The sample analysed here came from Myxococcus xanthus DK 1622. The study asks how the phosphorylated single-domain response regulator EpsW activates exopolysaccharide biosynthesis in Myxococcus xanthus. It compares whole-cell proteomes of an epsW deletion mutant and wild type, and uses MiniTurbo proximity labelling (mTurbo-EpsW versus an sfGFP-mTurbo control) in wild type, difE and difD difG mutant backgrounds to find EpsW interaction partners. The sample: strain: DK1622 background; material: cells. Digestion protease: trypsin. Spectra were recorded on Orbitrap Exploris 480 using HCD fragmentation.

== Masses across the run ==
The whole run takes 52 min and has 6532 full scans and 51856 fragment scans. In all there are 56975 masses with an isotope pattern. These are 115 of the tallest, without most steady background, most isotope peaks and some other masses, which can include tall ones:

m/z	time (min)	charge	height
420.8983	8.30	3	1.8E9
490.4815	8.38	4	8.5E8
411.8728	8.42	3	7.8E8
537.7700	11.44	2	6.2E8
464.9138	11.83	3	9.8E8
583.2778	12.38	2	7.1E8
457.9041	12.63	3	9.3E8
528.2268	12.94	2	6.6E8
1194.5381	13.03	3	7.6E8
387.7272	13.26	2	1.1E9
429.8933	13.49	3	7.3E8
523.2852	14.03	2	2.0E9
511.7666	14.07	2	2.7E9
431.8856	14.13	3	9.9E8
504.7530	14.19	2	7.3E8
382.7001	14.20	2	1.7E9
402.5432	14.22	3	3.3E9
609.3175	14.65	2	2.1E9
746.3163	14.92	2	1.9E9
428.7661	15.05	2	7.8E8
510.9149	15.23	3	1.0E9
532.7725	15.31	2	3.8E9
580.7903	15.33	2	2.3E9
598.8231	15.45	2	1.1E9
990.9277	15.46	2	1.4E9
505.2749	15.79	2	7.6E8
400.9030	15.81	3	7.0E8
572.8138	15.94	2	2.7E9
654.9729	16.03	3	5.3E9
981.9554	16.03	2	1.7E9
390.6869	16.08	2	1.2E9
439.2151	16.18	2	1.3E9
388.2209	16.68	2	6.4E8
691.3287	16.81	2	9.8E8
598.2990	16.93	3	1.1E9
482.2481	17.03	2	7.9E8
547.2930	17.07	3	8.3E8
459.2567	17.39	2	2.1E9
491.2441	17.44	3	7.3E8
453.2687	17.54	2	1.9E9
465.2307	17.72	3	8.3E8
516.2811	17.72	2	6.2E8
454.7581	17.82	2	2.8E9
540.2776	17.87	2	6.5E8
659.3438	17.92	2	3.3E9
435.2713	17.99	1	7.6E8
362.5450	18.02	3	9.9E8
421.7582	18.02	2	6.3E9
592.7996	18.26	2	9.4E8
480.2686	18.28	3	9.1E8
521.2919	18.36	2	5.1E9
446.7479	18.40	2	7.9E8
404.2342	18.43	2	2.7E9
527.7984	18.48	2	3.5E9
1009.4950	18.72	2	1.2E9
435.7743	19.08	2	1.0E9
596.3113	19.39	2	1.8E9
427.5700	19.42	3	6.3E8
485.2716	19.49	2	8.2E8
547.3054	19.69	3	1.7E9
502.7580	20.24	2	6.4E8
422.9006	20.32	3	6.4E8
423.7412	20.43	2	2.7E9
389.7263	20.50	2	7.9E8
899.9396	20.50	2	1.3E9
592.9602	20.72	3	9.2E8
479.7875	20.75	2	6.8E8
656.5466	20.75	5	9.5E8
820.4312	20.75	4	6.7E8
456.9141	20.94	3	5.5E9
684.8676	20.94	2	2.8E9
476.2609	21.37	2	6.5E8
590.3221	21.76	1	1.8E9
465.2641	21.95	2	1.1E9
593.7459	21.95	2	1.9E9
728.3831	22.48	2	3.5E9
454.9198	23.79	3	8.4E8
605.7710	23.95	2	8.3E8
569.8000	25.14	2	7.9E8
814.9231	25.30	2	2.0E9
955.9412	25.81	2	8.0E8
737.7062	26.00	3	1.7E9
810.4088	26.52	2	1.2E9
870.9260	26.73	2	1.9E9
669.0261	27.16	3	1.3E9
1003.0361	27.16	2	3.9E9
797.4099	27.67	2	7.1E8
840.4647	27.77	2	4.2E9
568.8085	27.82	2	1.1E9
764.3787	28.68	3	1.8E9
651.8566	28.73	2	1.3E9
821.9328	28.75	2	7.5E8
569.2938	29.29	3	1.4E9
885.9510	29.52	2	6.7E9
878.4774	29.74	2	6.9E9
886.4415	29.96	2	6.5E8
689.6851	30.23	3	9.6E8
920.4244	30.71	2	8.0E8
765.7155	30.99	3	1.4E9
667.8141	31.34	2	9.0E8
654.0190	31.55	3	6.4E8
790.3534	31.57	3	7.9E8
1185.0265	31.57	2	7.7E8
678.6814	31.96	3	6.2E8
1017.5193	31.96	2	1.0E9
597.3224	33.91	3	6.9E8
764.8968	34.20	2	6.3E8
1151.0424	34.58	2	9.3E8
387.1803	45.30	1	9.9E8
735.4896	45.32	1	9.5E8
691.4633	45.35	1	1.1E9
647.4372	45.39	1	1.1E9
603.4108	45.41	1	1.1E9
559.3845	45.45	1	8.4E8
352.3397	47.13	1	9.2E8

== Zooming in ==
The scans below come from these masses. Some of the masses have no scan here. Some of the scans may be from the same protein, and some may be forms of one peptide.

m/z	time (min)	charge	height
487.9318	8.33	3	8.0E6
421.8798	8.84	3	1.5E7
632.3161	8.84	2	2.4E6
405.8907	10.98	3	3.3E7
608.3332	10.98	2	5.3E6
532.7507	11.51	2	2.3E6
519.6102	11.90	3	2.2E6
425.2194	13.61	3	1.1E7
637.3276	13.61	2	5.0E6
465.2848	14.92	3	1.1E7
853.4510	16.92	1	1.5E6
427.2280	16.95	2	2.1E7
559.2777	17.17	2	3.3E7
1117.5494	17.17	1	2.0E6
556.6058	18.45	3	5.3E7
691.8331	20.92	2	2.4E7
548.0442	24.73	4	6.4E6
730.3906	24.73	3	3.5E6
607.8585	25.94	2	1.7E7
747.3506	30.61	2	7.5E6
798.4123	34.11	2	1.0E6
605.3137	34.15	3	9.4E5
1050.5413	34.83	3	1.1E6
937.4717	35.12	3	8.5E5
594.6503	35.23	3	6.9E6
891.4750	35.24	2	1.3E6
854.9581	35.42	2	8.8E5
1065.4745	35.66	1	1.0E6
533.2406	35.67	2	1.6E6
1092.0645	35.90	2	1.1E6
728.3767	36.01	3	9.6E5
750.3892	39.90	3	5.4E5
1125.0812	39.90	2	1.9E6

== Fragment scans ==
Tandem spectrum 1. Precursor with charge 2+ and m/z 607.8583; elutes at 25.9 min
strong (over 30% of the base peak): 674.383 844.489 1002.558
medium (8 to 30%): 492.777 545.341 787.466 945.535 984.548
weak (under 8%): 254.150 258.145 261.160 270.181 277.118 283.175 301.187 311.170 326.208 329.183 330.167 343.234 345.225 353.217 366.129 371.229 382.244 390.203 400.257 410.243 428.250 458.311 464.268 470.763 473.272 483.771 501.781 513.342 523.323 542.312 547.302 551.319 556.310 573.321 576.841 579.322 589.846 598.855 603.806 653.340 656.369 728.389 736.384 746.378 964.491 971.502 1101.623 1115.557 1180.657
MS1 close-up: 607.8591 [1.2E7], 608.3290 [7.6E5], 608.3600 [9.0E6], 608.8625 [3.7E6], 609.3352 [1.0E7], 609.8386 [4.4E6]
What each peak is: y3 at 345.225, y4 at 458.311, y5 at 545.341, y6 at 674.383, y7 at 787.466, y8 at 844.489, y9 at 945.535, y9++ at 473.272, y10 at 1002.558, y10++ at 501.781, y11 at 1101.623, y11++ at 551.319, b3 at 270.181, b4 at 371.229, b5 at 428.250, y6-H2O at 656.369, y6-NH3++ at 329.183, y9-H2O++ at 464.268, y10-H2O at 984.548, y10-H2O++ at 492.777, y11-H2O++ at 542.312, b4-H2O at 353.217, b5-H2O at 410.243, b6-H2O at 523.323, a4 at 343.234, a5 at 400.257, p-H2O++ at 598.855, internal-VGT at 258.145, internal-IES at 330.167
Best hit: LVGTGIESIVAR, 0.99
From: DNA-directed RNA polymerase subunit beta (rpoB, Q1D7U3)

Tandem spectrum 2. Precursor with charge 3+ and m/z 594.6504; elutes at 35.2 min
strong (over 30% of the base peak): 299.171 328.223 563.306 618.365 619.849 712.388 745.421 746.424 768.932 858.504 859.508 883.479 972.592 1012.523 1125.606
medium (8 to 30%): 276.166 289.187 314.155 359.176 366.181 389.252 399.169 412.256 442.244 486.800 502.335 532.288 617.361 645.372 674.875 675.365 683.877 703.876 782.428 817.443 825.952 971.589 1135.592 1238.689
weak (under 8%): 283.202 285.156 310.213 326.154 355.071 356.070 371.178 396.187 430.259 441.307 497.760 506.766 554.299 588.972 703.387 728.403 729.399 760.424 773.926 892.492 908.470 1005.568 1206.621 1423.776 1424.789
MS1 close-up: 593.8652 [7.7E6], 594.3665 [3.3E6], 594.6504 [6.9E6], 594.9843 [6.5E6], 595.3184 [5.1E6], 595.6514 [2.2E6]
What each peak is: y3 at 289.187, y5 at 532.288, y6 at 645.372, y7 at 782.428, y8 at 883.479, y8++ at 442.244, y9 at 1012.523, y9++ at 506.766, y10 at 1125.606, y10++ at 563.306, y11 at 1238.689, y11++ at 619.849, y12++ at 683.877, y13 at 1423.776, y13++ at 712.388, y14++ at 768.932, y15++ at 825.952, b3 at 359.176, y9-H2O++ at 497.760, y10-H2O++ at 554.299, y12-H2O++ at 674.875, y12-NH3++ at 675.365, y13-H2O++ at 703.387, y13-NH3++ at 703.876, y14-NH3++ at 760.424, y15-NH3++ at 817.443, b4-NH3 at 399.169, p-NH3+++ at 588.972, internal-NIG at 285.156, internal-IGQ at 299.171, internal-IGQI at 412.256, y13 iso1 at 1424.789
Best hit: MNIGQILETHLGWAAK, 0.99
From: DNA-directed RNA polymerase subunit beta (rpoB, Q1D7U3)
Further peaks fit a co-eluting peptide: TLLLQDILTR/2 at m/z 593.36, with y2 at 276.166, b3 at 328.223, y3 at 389.252, b4 at 441.307, y4 at 502.335, y5 at 617.361, y6 at 745.421, y7 at 858.504, y8 at 971.589

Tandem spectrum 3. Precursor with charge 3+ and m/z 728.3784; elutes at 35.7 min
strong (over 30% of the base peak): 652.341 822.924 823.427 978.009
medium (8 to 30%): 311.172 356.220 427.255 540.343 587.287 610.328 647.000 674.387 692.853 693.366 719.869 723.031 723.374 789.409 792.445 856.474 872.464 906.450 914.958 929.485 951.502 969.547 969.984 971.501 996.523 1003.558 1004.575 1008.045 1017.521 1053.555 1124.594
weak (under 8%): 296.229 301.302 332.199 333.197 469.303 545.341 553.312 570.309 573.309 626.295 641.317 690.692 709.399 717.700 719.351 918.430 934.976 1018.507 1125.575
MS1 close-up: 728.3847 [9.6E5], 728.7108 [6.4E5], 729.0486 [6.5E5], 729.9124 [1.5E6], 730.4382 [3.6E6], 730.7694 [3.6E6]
What each peak is: y5 at 545.341, y6 at 674.387, y7 at 789.409, y9 at 1017.521, y10++ at 573.309, y15++ at 822.924, y16++ at 872.464, y17++ at 929.485, y18++ at 978.009, y18+++ at 652.341, b12++ at 641.317, internal-PNV at 311.172, y15++ iso1 at 823.427
Best hit: DIPNVGEEALKDLDESGIIR, 0.99
From: DNA-directed RNA polymerase subunit beta (rpoB, Q1D7U3)

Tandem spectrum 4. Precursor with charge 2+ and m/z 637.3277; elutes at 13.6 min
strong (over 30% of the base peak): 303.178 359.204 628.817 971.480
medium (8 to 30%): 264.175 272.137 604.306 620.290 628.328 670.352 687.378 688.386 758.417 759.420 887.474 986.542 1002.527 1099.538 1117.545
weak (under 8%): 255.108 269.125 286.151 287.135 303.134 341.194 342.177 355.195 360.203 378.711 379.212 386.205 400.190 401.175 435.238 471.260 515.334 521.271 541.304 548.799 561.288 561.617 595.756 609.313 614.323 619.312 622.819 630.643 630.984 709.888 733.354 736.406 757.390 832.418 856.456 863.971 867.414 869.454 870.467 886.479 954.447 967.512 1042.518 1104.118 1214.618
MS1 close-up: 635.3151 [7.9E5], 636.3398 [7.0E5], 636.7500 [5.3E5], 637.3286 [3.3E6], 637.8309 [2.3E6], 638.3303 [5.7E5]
What each peak is: y3 at 303.178, y6 at 604.306, y7 at 733.354, y8 at 832.418, y10 at 1002.527, y11 at 1117.545, b2 at 272.137, b5 at 541.304, b6 at 670.352, b7 at 757.390, b8 at 856.456, b9 at 971.480, b10 at 1042.518, b11 at 1099.538, y3-NH3 at 286.151, y4-H2O at 400.190, y4-NH3 at 401.175, b2-NH3 at 255.108, b9-NH3 at 954.447, p-H2O++ at 628.328, p-NH3++ at 628.817
Best hit: RDGIVESVDAGR, 0.99
From: DNA-directed RNA polymerase subunit beta (rpoB, Q1D7U3)

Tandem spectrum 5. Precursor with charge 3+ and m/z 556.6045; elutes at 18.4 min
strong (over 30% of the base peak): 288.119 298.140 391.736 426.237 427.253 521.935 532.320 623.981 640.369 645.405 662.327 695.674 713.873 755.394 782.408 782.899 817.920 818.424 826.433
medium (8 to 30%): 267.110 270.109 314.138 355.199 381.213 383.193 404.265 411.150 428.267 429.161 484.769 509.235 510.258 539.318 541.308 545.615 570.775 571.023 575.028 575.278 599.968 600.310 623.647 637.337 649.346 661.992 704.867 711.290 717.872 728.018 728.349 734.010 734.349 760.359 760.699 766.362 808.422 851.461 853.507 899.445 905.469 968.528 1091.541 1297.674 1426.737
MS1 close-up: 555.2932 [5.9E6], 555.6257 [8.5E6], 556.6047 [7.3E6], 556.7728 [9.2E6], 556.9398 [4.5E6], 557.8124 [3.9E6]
What each peak is: y7 at 818.424, y8 at 905.469, y9 at 1091.541
Best hit: YVEANWSSDAIKER, 0.60
From: DNA-directed RNA polymerase subunit beta (rpoB, Q1D7U3), if the peptide is right
Further peaks fit a co-eluting peptide: ADTLKPEAPNPDTDAYAHESELDAHLQTKR/6 at m/z 556.44, with b3 at 288.119, y3 at 404.265, y4 at 532.320, y5 at 645.405, b7 at 755.394, b8 at 826.433, y8 at 968.528, y12 at 1426.737

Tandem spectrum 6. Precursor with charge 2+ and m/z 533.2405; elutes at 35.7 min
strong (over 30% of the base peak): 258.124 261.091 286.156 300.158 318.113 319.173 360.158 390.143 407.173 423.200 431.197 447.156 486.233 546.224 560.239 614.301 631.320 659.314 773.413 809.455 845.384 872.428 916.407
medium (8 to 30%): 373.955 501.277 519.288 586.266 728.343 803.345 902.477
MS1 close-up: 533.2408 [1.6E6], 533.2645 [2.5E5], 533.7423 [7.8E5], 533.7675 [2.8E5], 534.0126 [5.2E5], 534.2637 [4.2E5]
What each peak is: y3 at 407.173, b3 at 300.158, b4 at 431.197, b5 at 560.239, b6 at 659.314, b7 at 845.384, b8 at 916.407, internal-GEM at 318.113, internal-MEV at 360.158, internal-GEME at 447.156, internal-EVWA at 486.233
Best hit: LGEMEVWAM, 0.99
From: DNA-directed RNA polymerase subunit beta (rpoB, Q1D7U3)

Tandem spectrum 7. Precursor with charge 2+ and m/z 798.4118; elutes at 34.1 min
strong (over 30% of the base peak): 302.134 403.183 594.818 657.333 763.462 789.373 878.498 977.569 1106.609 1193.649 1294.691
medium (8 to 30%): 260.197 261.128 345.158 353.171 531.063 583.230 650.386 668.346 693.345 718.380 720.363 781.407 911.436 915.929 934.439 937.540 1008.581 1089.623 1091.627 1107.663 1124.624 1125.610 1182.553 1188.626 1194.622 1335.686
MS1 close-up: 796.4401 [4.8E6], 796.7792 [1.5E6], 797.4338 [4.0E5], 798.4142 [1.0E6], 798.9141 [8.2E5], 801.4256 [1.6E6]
What each peak is: y2 at 260.197, y5 at 650.386, y7 at 878.498, y8 at 977.569, y9 at 1106.609, y10 at 1193.649, y11 at 1294.691, b3 at 302.134, b4 at 403.183
Best hit: SDVTSEVDIYNLLK, 0.99
From: DNA-directed RNA polymerase subunit beta (rpoB, Q1D7U3)

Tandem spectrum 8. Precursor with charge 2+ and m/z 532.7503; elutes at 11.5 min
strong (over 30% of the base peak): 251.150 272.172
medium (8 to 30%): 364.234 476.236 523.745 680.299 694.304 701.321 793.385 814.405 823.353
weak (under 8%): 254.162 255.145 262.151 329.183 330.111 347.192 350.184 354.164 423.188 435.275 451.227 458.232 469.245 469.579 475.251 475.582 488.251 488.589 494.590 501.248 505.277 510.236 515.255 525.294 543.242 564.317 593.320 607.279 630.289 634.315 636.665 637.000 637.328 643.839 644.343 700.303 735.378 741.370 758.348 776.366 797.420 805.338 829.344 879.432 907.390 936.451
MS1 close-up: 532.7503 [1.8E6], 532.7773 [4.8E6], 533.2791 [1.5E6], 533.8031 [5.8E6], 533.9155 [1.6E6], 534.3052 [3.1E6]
What each peak is: y3 at 347.192, y4 at 476.236, y5 at 607.279, y6 at 694.304, y7 at 823.353, y8 at 936.451, b4 at 458.232, y3-H2O at 329.183, y7-H2O at 805.338, b3-NH3 at 354.164, b6-H2O at 700.303, b7-H2O at 829.344, p-H2O++ at 523.745
Best hit: QIESMEEAK, 0.99
From: DNA-directed RNA polymerase subunit beta (rpoB, Q1D7U3)
Further peaks fit a co-eluting peptide: LHLAENDPR/2 at m/z 532.78, with b2 at 251.150, y2 at 272.172, b3 at 364.234, b4 at 435.275, b5 at 564.317, y5 at 630.289, y6 at 701.321, b7 at 793.385, y7 at 814.405

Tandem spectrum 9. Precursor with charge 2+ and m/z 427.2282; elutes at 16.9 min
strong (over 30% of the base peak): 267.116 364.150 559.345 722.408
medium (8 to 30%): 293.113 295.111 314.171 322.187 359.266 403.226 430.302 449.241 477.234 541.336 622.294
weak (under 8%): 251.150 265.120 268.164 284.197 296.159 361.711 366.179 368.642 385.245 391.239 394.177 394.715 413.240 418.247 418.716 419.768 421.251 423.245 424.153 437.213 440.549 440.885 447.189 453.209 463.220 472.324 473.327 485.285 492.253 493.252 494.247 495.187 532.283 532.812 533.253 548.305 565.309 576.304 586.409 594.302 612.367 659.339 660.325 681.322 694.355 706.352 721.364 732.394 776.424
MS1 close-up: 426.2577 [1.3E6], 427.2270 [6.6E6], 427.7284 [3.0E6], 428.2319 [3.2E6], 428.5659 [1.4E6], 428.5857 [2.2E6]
What each peak is: y3 at 359.266, y4 at 430.302, y5 at 559.345, y6 at 722.408, y6++ at 361.711, b2 at 295.111, b3 at 424.153, b4 at 495.187, y5-H2O at 541.336, a2 at 267.116, p-NH3++ at 418.716, internal-YE-CO at 265.120, internal-AIV at 284.197, internal-YE at 293.113, internal-EAI-H2O at 296.159, internal-EAI at 314.171, internal-YEA at 364.150, internal-EAIV at 413.240, internal-YEAI at 477.234
Best hit: MYEAIVK, 0.95
From: DNA-directed RNA polymerase subunit beta (rpoB, Q1D7U3)

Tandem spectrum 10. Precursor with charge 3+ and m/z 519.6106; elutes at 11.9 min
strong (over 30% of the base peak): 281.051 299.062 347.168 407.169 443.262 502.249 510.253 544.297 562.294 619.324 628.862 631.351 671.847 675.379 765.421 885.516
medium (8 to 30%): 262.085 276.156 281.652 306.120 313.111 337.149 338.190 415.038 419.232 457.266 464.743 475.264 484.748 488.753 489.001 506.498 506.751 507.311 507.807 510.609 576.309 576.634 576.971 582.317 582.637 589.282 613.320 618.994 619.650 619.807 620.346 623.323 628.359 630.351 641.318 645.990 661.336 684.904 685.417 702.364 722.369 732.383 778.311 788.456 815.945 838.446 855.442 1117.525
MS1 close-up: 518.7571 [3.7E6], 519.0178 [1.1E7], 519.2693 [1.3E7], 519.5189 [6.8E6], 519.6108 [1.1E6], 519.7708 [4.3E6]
What each peak is: y2 at 276.156, y4 at 502.249, y5 at 589.282, y6 at 702.364, y10 at 1117.525, y11++ at 623.323, y12++ at 671.847, y13++ at 722.369, b8-H2O++ at 419.232
Best hit: ITPKGETQLSPEEK, 0.90
From: DNA-directed RNA polymerase subunit beta (rpoB, Q1D7U3)
Further peaks fit a co-eluting peptide: SNQNTC(+57.02)LNQKPIISKGDR/4 at m/z 519.02, with y3 at 347.168, y4 at 475.264, y5 at 562.294, y6 at 675.379, y7 at 788.456, y8 at 885.516

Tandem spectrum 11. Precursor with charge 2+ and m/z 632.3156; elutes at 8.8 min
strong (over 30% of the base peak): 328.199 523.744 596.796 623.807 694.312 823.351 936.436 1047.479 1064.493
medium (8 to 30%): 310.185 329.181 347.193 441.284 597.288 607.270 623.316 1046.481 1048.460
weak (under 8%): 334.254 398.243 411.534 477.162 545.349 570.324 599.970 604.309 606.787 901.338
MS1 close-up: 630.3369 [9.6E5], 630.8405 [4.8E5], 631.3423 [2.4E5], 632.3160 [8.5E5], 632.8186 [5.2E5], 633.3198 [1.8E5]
Against scan 8, the neutral mass is about 199.13 Da heavier. Shared peaks include scan 8's y3, y5, y6, y7 and y8.
What each peak is: y3 at 347.193, y5 at 607.270, y6 at 694.312, y7 at 823.351, y8 at 936.436, y9 at 1064.493, y10++ at 596.796, b3 at 328.199, b4 at 441.284, b5 at 570.324, b6++ at 329.181, b9 at 1046.481, b9++ at 523.744, b3-H2O at 310.185, p-H2O++ at 623.316, p-NH3++ at 623.807, internal-ESME at 477.162
Best hit: AKQIESMEEAK, 0.99
From: DNA-directed RNA polymerase subunit beta (rpoB, Q1D7U3)

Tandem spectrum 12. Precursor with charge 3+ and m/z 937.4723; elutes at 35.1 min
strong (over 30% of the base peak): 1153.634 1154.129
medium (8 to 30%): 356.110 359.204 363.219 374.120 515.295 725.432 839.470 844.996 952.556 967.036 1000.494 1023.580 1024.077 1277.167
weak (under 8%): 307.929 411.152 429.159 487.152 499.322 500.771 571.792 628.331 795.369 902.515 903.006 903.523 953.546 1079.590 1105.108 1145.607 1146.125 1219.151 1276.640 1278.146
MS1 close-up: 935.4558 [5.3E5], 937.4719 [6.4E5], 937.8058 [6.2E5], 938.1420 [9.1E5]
What each peak is: y3 at 359.204, y5 at 515.295, y7 at 725.432, y7++ at 363.219, y8 at 839.470, y9 at 952.556, y16++ at 844.996, y17++ at 902.515, y18++ at 967.036, y19++ at 1023.580, y20++ at 1105.108, y21++ at 1153.634, y22++ at 1219.151, b3 at 374.120, b3-H2O at 356.110, b4-H2O at 487.152, y19++ iso1 at 1024.077, y21++ iso1 at 1154.129
Best hit: EEDMPYLEDGRPVDIVLNPLGVPSR, 0.99
From: DNA-directed RNA polymerase subunit beta (rpoB, Q1D7U3)

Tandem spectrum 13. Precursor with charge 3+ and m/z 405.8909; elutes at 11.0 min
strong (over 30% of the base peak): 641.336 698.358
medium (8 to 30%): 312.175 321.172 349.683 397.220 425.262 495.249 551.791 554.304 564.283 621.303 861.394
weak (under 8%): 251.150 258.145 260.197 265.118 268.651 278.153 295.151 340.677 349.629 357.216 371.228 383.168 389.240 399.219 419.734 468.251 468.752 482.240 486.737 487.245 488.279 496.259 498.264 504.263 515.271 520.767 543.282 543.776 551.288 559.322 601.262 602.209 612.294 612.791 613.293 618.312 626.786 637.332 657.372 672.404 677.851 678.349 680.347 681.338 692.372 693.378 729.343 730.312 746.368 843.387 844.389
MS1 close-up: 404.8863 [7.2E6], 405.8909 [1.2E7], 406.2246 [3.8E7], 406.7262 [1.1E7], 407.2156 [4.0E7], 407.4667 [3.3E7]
What each peak is: y2 at 260.197, y3 at 389.240, y4 at 504.263, y5 at 618.312, y6 at 746.368, y7 at 861.394, y8++ at 495.249, y9++ at 551.791, y3-H2O at 371.228, y4-NH3 at 487.245, y6-NH3 at 729.343, y7-H2O at 843.387, y8-NH3++ at 486.737, y9-NH3++ at 543.282, internal-LKD at 357.216
Best hit: LLKDQNDEIK, 0.99
From: DNA-directed RNA polymerase subunit beta (rpoB, Q1D7U3)

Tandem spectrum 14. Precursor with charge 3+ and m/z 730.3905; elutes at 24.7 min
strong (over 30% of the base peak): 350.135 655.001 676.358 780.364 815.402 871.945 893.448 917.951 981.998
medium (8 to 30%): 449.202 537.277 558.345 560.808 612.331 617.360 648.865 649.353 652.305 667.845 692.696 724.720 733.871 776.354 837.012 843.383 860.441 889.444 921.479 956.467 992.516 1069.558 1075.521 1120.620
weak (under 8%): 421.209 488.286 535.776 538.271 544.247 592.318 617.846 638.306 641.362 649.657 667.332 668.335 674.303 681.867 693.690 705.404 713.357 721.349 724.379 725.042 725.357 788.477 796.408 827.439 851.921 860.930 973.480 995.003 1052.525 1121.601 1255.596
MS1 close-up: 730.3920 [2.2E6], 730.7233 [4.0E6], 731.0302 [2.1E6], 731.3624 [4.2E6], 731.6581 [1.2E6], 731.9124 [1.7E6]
What each peak is: y5 at 537.277, y6 at 652.305, y7 at 780.364, y8 at 893.448, y9 at 992.516, y10 at 1120.620, y10++ at 560.808, y11++ at 617.360, y12++ at 681.867, y14++ at 796.408, y15++ at 860.441, y16++ at 917.951, y17++ at 981.998, y17+++ at 655.001, y18+++ at 692.696, b8 at 956.467, b9 at 1069.558, b11++ at 648.865, b12++ at 705.404, y15-NH3++ at 851.921, y17-NH3++ at 973.480, b9-NH3 at 1052.525, p-H2O+++ at 724.379, p-NH3+++ at 724.720
Best hit: LLKDQNDEIKVLQDSAFGR, 0.99
From: DNA-directed RNA polymerase subunit beta (rpoB, Q1D7U3)

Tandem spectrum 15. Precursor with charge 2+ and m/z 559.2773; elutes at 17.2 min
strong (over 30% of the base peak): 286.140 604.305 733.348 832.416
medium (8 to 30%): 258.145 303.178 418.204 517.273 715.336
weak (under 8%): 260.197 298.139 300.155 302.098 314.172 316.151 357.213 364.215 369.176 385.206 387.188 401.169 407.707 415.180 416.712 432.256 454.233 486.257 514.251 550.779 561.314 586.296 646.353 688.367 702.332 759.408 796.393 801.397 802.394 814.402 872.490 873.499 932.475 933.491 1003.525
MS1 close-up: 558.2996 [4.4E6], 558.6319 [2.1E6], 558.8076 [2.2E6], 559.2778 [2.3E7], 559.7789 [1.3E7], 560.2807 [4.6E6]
Against scan 4, the neutral mass is about 156.10 Da lighter. Recurring here: that scan's y3, y6, y7 and y8. Moved by the same mass: scan 4's b5 to 385.206 (b4 here), b6 to 514.251 (b5 here).
What each peak is: y3 at 303.178, y4 at 418.204, y5 at 517.273, y6 at 604.305, y7 at 733.348, y8 at 832.416, y8++ at 416.712, b3 at 286.140, b4 at 385.206, b5 at 514.251, y6-H2O at 586.296, y7-H2O at 715.336, y8-H2O at 814.402, y8-H2O++ at 407.707, a3 at 258.145, a4 at 357.213, a5 at 486.257, internal-VES-H2O at 298.139, internal-VES at 316.151
Best hit: DGIVESVDAGR, 0.99
From: DNA-directed RNA polymerase subunit beta (rpoB, Q1D7U3)
Further peaks fit a co-eluting peptide: DKAC(+57.02)QVVLAQQAVSR/3 at m/z 558.30, with y4 at 432.256, y7 at 759.408, b7 at 801.397, y8 at 872.490

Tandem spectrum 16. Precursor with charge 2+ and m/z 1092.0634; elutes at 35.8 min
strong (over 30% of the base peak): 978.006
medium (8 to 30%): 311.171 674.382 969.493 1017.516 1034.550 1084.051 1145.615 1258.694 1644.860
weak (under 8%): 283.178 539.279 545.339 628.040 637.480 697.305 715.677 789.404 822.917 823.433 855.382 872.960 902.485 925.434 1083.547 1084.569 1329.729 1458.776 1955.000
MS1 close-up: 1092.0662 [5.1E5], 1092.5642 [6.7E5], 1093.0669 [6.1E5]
The same neutral mass as scan 3, at another charge and at about the same time. Recurring here: scan 3's y5, y6, y7, y9, y15++ and y18++.
What each peak is: y5 at 545.339, y6 at 674.382, y7 at 789.404, y8 at 902.485, y9 at 1017.516, y10 at 1145.615, y11 at 1258.694, y12 at 1329.729, y13 at 1458.776, y15 at 1644.860, y15++ at 822.917, y18 at 1955.000, y18++ at 978.006, y19++ at 1034.550, b5 at 539.279, b9 at 925.434, y18-NH3++ at 969.493, p-NH3++ at 1083.547, internal-PNV at 311.171, p-NH3++ iso1 at 1084.051
Best hit: DIPNVGEEALKDLDESGIIR, 0.99
From: DNA-directed RNA polymerase subunit beta (rpoB, Q1D7U3)

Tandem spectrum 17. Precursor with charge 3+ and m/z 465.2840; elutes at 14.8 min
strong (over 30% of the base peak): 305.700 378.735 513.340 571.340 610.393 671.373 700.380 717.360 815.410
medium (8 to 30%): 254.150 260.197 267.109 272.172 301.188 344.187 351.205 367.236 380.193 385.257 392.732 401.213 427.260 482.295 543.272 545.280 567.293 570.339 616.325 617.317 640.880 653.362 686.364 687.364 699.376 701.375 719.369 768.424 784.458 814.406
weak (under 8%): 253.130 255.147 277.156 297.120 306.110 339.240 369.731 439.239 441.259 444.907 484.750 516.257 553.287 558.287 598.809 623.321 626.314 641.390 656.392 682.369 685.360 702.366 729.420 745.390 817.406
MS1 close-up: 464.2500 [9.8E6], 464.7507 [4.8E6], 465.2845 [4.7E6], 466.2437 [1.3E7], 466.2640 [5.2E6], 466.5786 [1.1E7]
What each peak is: y2 at 260.197, y5 at 513.340, y6 at 610.393, y6++ at 305.700, y12++ at 640.880, b6 at 671.373, b7 at 784.458, b7++ at 392.732, b8++ at 441.259, b6-H2O at 653.362, internal-PGV at 254.150, internal-PPGV at 351.205, internal-PGVI at 367.236
Best hit: IKKGDELPPGVIK, 0.90
From: DNA-directed RNA polymerase subunit beta (rpoB, Q1D7U3)

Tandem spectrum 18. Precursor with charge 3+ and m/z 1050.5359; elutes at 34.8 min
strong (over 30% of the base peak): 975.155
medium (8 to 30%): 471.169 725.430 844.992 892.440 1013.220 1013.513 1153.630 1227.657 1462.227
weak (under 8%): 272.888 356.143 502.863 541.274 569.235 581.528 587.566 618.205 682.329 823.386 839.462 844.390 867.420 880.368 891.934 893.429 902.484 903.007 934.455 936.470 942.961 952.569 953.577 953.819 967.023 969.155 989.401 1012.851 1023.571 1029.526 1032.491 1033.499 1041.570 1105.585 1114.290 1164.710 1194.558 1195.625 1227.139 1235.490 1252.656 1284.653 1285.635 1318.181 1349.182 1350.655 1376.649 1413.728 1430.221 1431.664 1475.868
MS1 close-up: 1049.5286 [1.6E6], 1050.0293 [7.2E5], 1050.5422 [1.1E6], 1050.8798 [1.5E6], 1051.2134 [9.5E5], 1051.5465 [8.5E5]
Against scan 12, this peptide measures about 339.19 Da heavier. Shared peaks include scan 12's y7, y8, y9, y16++, y18++, y19++ and y21++.
What each peak is: y7 at 725.430, y8 at 839.462, y9 at 952.569, y11 at 1164.710, y14 at 1475.868, y16++ at 844.992, y18++ at 967.023, y19++ at 1023.571, y21++ at 1153.630, y22++ at 1227.139, y23++ at 1284.653, y24++ at 1349.182, y25++ at 1413.728, y26++ at 1462.227, y26+++ at 975.155, y27+++ at 1012.851, b7 at 844.390, b23++ at 1318.181, y23-CH4SO++ at 1252.656, y26-CH4SO++ at 1430.221, internal-PEE at 356.143, internal-PEED at 471.169, internal-PEEDM(+15.99) at 618.205
Best hit: ILPEEDM(+15.99)PYLEDGRPVDIVLNPLGVPSR, 0.90
From: DNA-directed RNA polymerase subunit beta (rpoB, Q1D7U3)

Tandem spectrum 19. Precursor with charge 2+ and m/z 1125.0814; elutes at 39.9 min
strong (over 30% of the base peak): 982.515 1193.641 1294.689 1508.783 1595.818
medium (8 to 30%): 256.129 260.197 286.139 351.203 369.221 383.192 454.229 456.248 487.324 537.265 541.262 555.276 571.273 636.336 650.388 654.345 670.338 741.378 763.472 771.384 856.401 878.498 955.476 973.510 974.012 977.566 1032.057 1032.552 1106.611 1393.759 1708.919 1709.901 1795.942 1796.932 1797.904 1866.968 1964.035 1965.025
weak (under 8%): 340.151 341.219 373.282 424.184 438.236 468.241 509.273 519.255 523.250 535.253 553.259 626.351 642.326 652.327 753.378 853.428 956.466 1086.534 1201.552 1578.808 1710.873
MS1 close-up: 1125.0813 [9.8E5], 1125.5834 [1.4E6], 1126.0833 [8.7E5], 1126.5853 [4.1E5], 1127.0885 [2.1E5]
Relative to scan 7, the neutral mass is about 653.34 Da heavier. Shared peaks include scan 7's y2, y5, y7, y8, y9, y10 and y11. Moved by the same mass: scan 7's b3 to 955.476 (b10 here).
What each peak is: y2 at 260.197, y3 at 373.282, y4 at 487.324, y5 at 650.388, y6 at 763.472, y7 at 878.498, y8 at 977.566, y9 at 1106.611, y10 at 1193.641, y11 at 1294.689, y12 at 1393.759, y13 at 1508.783, y14 at 1595.818, y16 at 1795.942, y17 at 1866.968, y18 at 1964.035, y18++ at 982.515, y19++ at 1032.057, b3 at 286.139, b4 at 383.192, b5 at 454.229, b6 at 541.262, b7 at 654.345, b8 at 741.378, b9 at 856.401, b10 at 955.476, y18-H2O++ at 973.510, b6-H2O at 523.250, b7-H2O at 636.336, a7 at 626.351, internal-PAS at 256.129, internal-NLL at 341.219, internal-PASLS at 456.248, internal-PASLSD at 571.273, y18-H2O++ iso1 at 974.012, y19++ iso1 at 1032.552, y16 iso1 at 1796.932, y18 iso1 at 1965.025
Best hit: ADVPASLSDVTSEVDIYNLLK, 0.99
From: DNA-directed RNA polymerase subunit beta (rpoB, Q1D7U3)

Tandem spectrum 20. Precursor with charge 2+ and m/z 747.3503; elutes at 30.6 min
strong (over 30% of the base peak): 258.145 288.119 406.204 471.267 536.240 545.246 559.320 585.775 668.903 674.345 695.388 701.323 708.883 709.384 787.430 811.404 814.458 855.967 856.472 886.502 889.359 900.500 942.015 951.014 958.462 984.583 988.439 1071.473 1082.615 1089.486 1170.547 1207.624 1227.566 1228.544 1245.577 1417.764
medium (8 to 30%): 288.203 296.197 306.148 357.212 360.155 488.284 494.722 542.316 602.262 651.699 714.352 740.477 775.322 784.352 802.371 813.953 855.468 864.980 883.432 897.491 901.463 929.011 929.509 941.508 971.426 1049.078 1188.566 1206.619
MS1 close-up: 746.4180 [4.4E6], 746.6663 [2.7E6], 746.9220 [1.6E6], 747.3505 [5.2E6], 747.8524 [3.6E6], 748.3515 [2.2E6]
What each peak is: y3 at 306.148, b3 at 288.119, b7 at 775.322, b8 at 889.359, b9 at 988.439, b10 at 1089.486, b11 at 1188.566, b12 at 1245.577, b10-H2O at 1071.473, b11-H2O at 1170.547, b12-H2O at 1227.566, b12-NH3 at 1228.544, internal-TVG at 258.145, internal-VTVG at 357.212, internal-PFD at 360.155, internal-PFDQNV at 701.323
Best hit: TGEPFDQNVTVGVM, 0.99
From: DNA-directed RNA polymerase subunit beta (rpoB, Q1D7U3)

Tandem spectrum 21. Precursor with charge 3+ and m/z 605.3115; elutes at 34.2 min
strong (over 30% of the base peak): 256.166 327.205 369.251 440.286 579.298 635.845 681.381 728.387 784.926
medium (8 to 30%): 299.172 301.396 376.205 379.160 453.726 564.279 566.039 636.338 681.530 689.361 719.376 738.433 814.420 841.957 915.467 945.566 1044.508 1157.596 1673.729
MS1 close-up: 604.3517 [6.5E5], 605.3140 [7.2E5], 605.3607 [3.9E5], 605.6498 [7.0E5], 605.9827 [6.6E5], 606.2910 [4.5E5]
Against scan 2, the neutral mass is about 31.98 Da heavier. Shifted by that mass: scan 2's y5 to 564.279, y7 to 814.420, y8 to 915.467, y9 to 1044.508, y10 to 1157.596.
What each peak is: y5 at 564.279, y7 at 814.420, y8 at 915.467, y9 at 1044.508, y10 at 1157.596, y10++ at 579.298, y11++ at 635.845, y13++ at 728.387, y14++ at 784.926, y15++ at 841.957, y13-H2O++ at 719.376, internal-IGQ at 299.172
Best hit: MNIGQILETHLGW(+31.99)AAK, 0.85
From: DNA-directed RNA polymerase subunit beta (rpoB, Q1D7U3)

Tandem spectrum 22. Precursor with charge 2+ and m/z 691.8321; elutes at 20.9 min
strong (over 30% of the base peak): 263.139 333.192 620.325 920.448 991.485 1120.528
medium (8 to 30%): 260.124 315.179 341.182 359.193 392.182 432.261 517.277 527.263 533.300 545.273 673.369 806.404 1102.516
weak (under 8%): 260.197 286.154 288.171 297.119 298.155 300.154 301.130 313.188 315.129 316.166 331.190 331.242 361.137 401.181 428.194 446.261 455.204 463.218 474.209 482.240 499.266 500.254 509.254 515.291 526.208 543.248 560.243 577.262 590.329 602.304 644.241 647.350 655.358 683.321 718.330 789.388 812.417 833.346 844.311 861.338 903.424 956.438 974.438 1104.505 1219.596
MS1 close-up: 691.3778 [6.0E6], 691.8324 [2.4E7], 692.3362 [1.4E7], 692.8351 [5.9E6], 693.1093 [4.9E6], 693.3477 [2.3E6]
What each peak is: y2 at 260.197, y4 at 446.261, y6 at 620.325, y7 at 806.404, y8 at 920.448, y9 at 991.485, y10 at 1120.528, y11 at 1219.596, b2 at 263.139, b3 at 392.182, b4 at 463.218, b5 at 577.262, y8-NH3 at 903.424, y10-H2O at 1102.516, b7-NH3 at 833.346, p-NH3++ at 683.321, internal-EAN-H2O at 297.119, internal-VEA at 300.154, internal-NW at 301.130, internal-EAN at 315.129, internal-SSDA at 361.137
Best hit: YVEANWSSDAIK, 0.99
From: DNA-directed RNA polymerase subunit beta (rpoB, Q1D7U3)

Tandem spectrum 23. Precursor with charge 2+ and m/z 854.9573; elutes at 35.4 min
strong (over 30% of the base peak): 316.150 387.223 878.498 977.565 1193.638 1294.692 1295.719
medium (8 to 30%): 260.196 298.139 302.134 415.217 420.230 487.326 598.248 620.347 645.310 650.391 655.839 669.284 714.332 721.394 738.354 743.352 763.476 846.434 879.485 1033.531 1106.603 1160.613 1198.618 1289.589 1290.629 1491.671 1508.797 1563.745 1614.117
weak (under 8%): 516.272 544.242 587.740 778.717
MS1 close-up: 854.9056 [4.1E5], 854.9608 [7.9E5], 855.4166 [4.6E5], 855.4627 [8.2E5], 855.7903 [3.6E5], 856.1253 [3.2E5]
Against scan 7, the neutral mass is about 113.09 Da heavier. The peaks in common include that scan's y2, y5, y7, y8, y9, y10 and y11. Moved by the same mass: scan 7's b3 to 415.217 (b4 here), b4 to 516.272 (b5 here).
What each peak is: y2 at 260.196, y4 at 487.326, y5 at 650.391, y6 at 763.476, y7 at 878.498, y8 at 977.565, y9 at 1106.603, y10 at 1193.638, y11 at 1294.692, y13 at 1508.797, b3 at 316.150, b4 at 415.217, b5 at 516.272, b3-H2O at 298.139, b7-H2O at 714.332, a4 at 387.223, p-NH3++ at 846.434, internal-SDV at 302.134
Best hit: LSDVTSEVDIYNLLK, 0.99
From: DNA-directed RNA polymerase subunit beta (rpoB, Q1D7U3)

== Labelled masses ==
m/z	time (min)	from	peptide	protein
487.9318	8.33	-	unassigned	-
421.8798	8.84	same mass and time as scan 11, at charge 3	AKQIESMEEAK	rpoB
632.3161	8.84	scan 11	AKQIESMEEAK	rpoB
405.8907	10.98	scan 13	LLKDQNDEIK	rpoB
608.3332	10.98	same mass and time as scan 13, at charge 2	LLKDQNDEIK	rpoB
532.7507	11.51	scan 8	QIESMEEAK	rpoB
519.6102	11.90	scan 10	ITPKGETQLSPEEK	rpoB
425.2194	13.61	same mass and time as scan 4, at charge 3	RDGIVESVDAGR	rpoB
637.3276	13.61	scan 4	RDGIVESVDAGR	rpoB
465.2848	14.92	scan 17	IKKGDELPPGVIK	rpoB
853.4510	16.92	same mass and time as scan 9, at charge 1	MYEAIVK	rpoB
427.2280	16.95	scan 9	MYEAIVK	rpoB
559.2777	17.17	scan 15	DGIVESVDAGR	rpoB
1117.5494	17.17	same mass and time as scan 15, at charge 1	DGIVESVDAGR	rpoB
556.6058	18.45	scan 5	YVEANWSSDAIKER (uncertain)	rpoB, if the peptide is right
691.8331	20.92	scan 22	YVEANWSSDAIK	rpoB
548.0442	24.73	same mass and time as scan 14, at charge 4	LLKDQNDEIKVLQDSAFGR	rpoB
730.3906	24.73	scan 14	LLKDQNDEIKVLQDSAFGR	rpoB
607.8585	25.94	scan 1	LVGTGIESIVAR	rpoB
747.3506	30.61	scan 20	TGEPFDQNVTVGVM	rpoB
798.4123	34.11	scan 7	SDVTSEVDIYNLLK	rpoB
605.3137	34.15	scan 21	MNIGQILETHLGW(+31.99)AAK	rpoB
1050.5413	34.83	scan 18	ILPEEDM(+15.99)PYLEDGRPVDIVLNPLGVPSR	rpoB
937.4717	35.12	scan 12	EEDMPYLEDGRPVDIVLNPLGVPSR	rpoB
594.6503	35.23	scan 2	MNIGQILETHLGWAAK	rpoB
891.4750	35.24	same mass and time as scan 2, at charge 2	MNIGQILETHLGWAAK	rpoB
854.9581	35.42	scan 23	LSDVTSEVDIYNLLK	rpoB
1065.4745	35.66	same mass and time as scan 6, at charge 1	LGEMEVWAM	rpoB
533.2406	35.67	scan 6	LGEMEVWAM	rpoB
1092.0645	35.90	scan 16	DIPNVGEEALKDLDESGIIR	rpoB
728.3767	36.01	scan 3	DIPNVGEEALKDLDESGIIR	rpoB
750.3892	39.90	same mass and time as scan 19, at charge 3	ADVPASLSDVTSEVDIYNLLK	rpoB
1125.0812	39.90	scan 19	ADVPASLSDVTSEVDIYNLLK	rpoB

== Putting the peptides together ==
- Scans 1, 2, 3, 4, 6, 7, 8, 9, 10, 11, 12, 13, 14, 15, 16, 17, 18, 19, 20, 21, 22 and 23: 20 peptides of DNA-directed RNA polymerase subunit beta (rpoB, Q1D7U3). These scans cover residues 721-732, 742-753, 758-778, 876-895, 910-923, 968-997, 1077-1089, 1120-1163, 1172-1183, 1255-1268, 1308-1316 and 1342-1348 of its 1408 residues. Scan 5 may belong here too.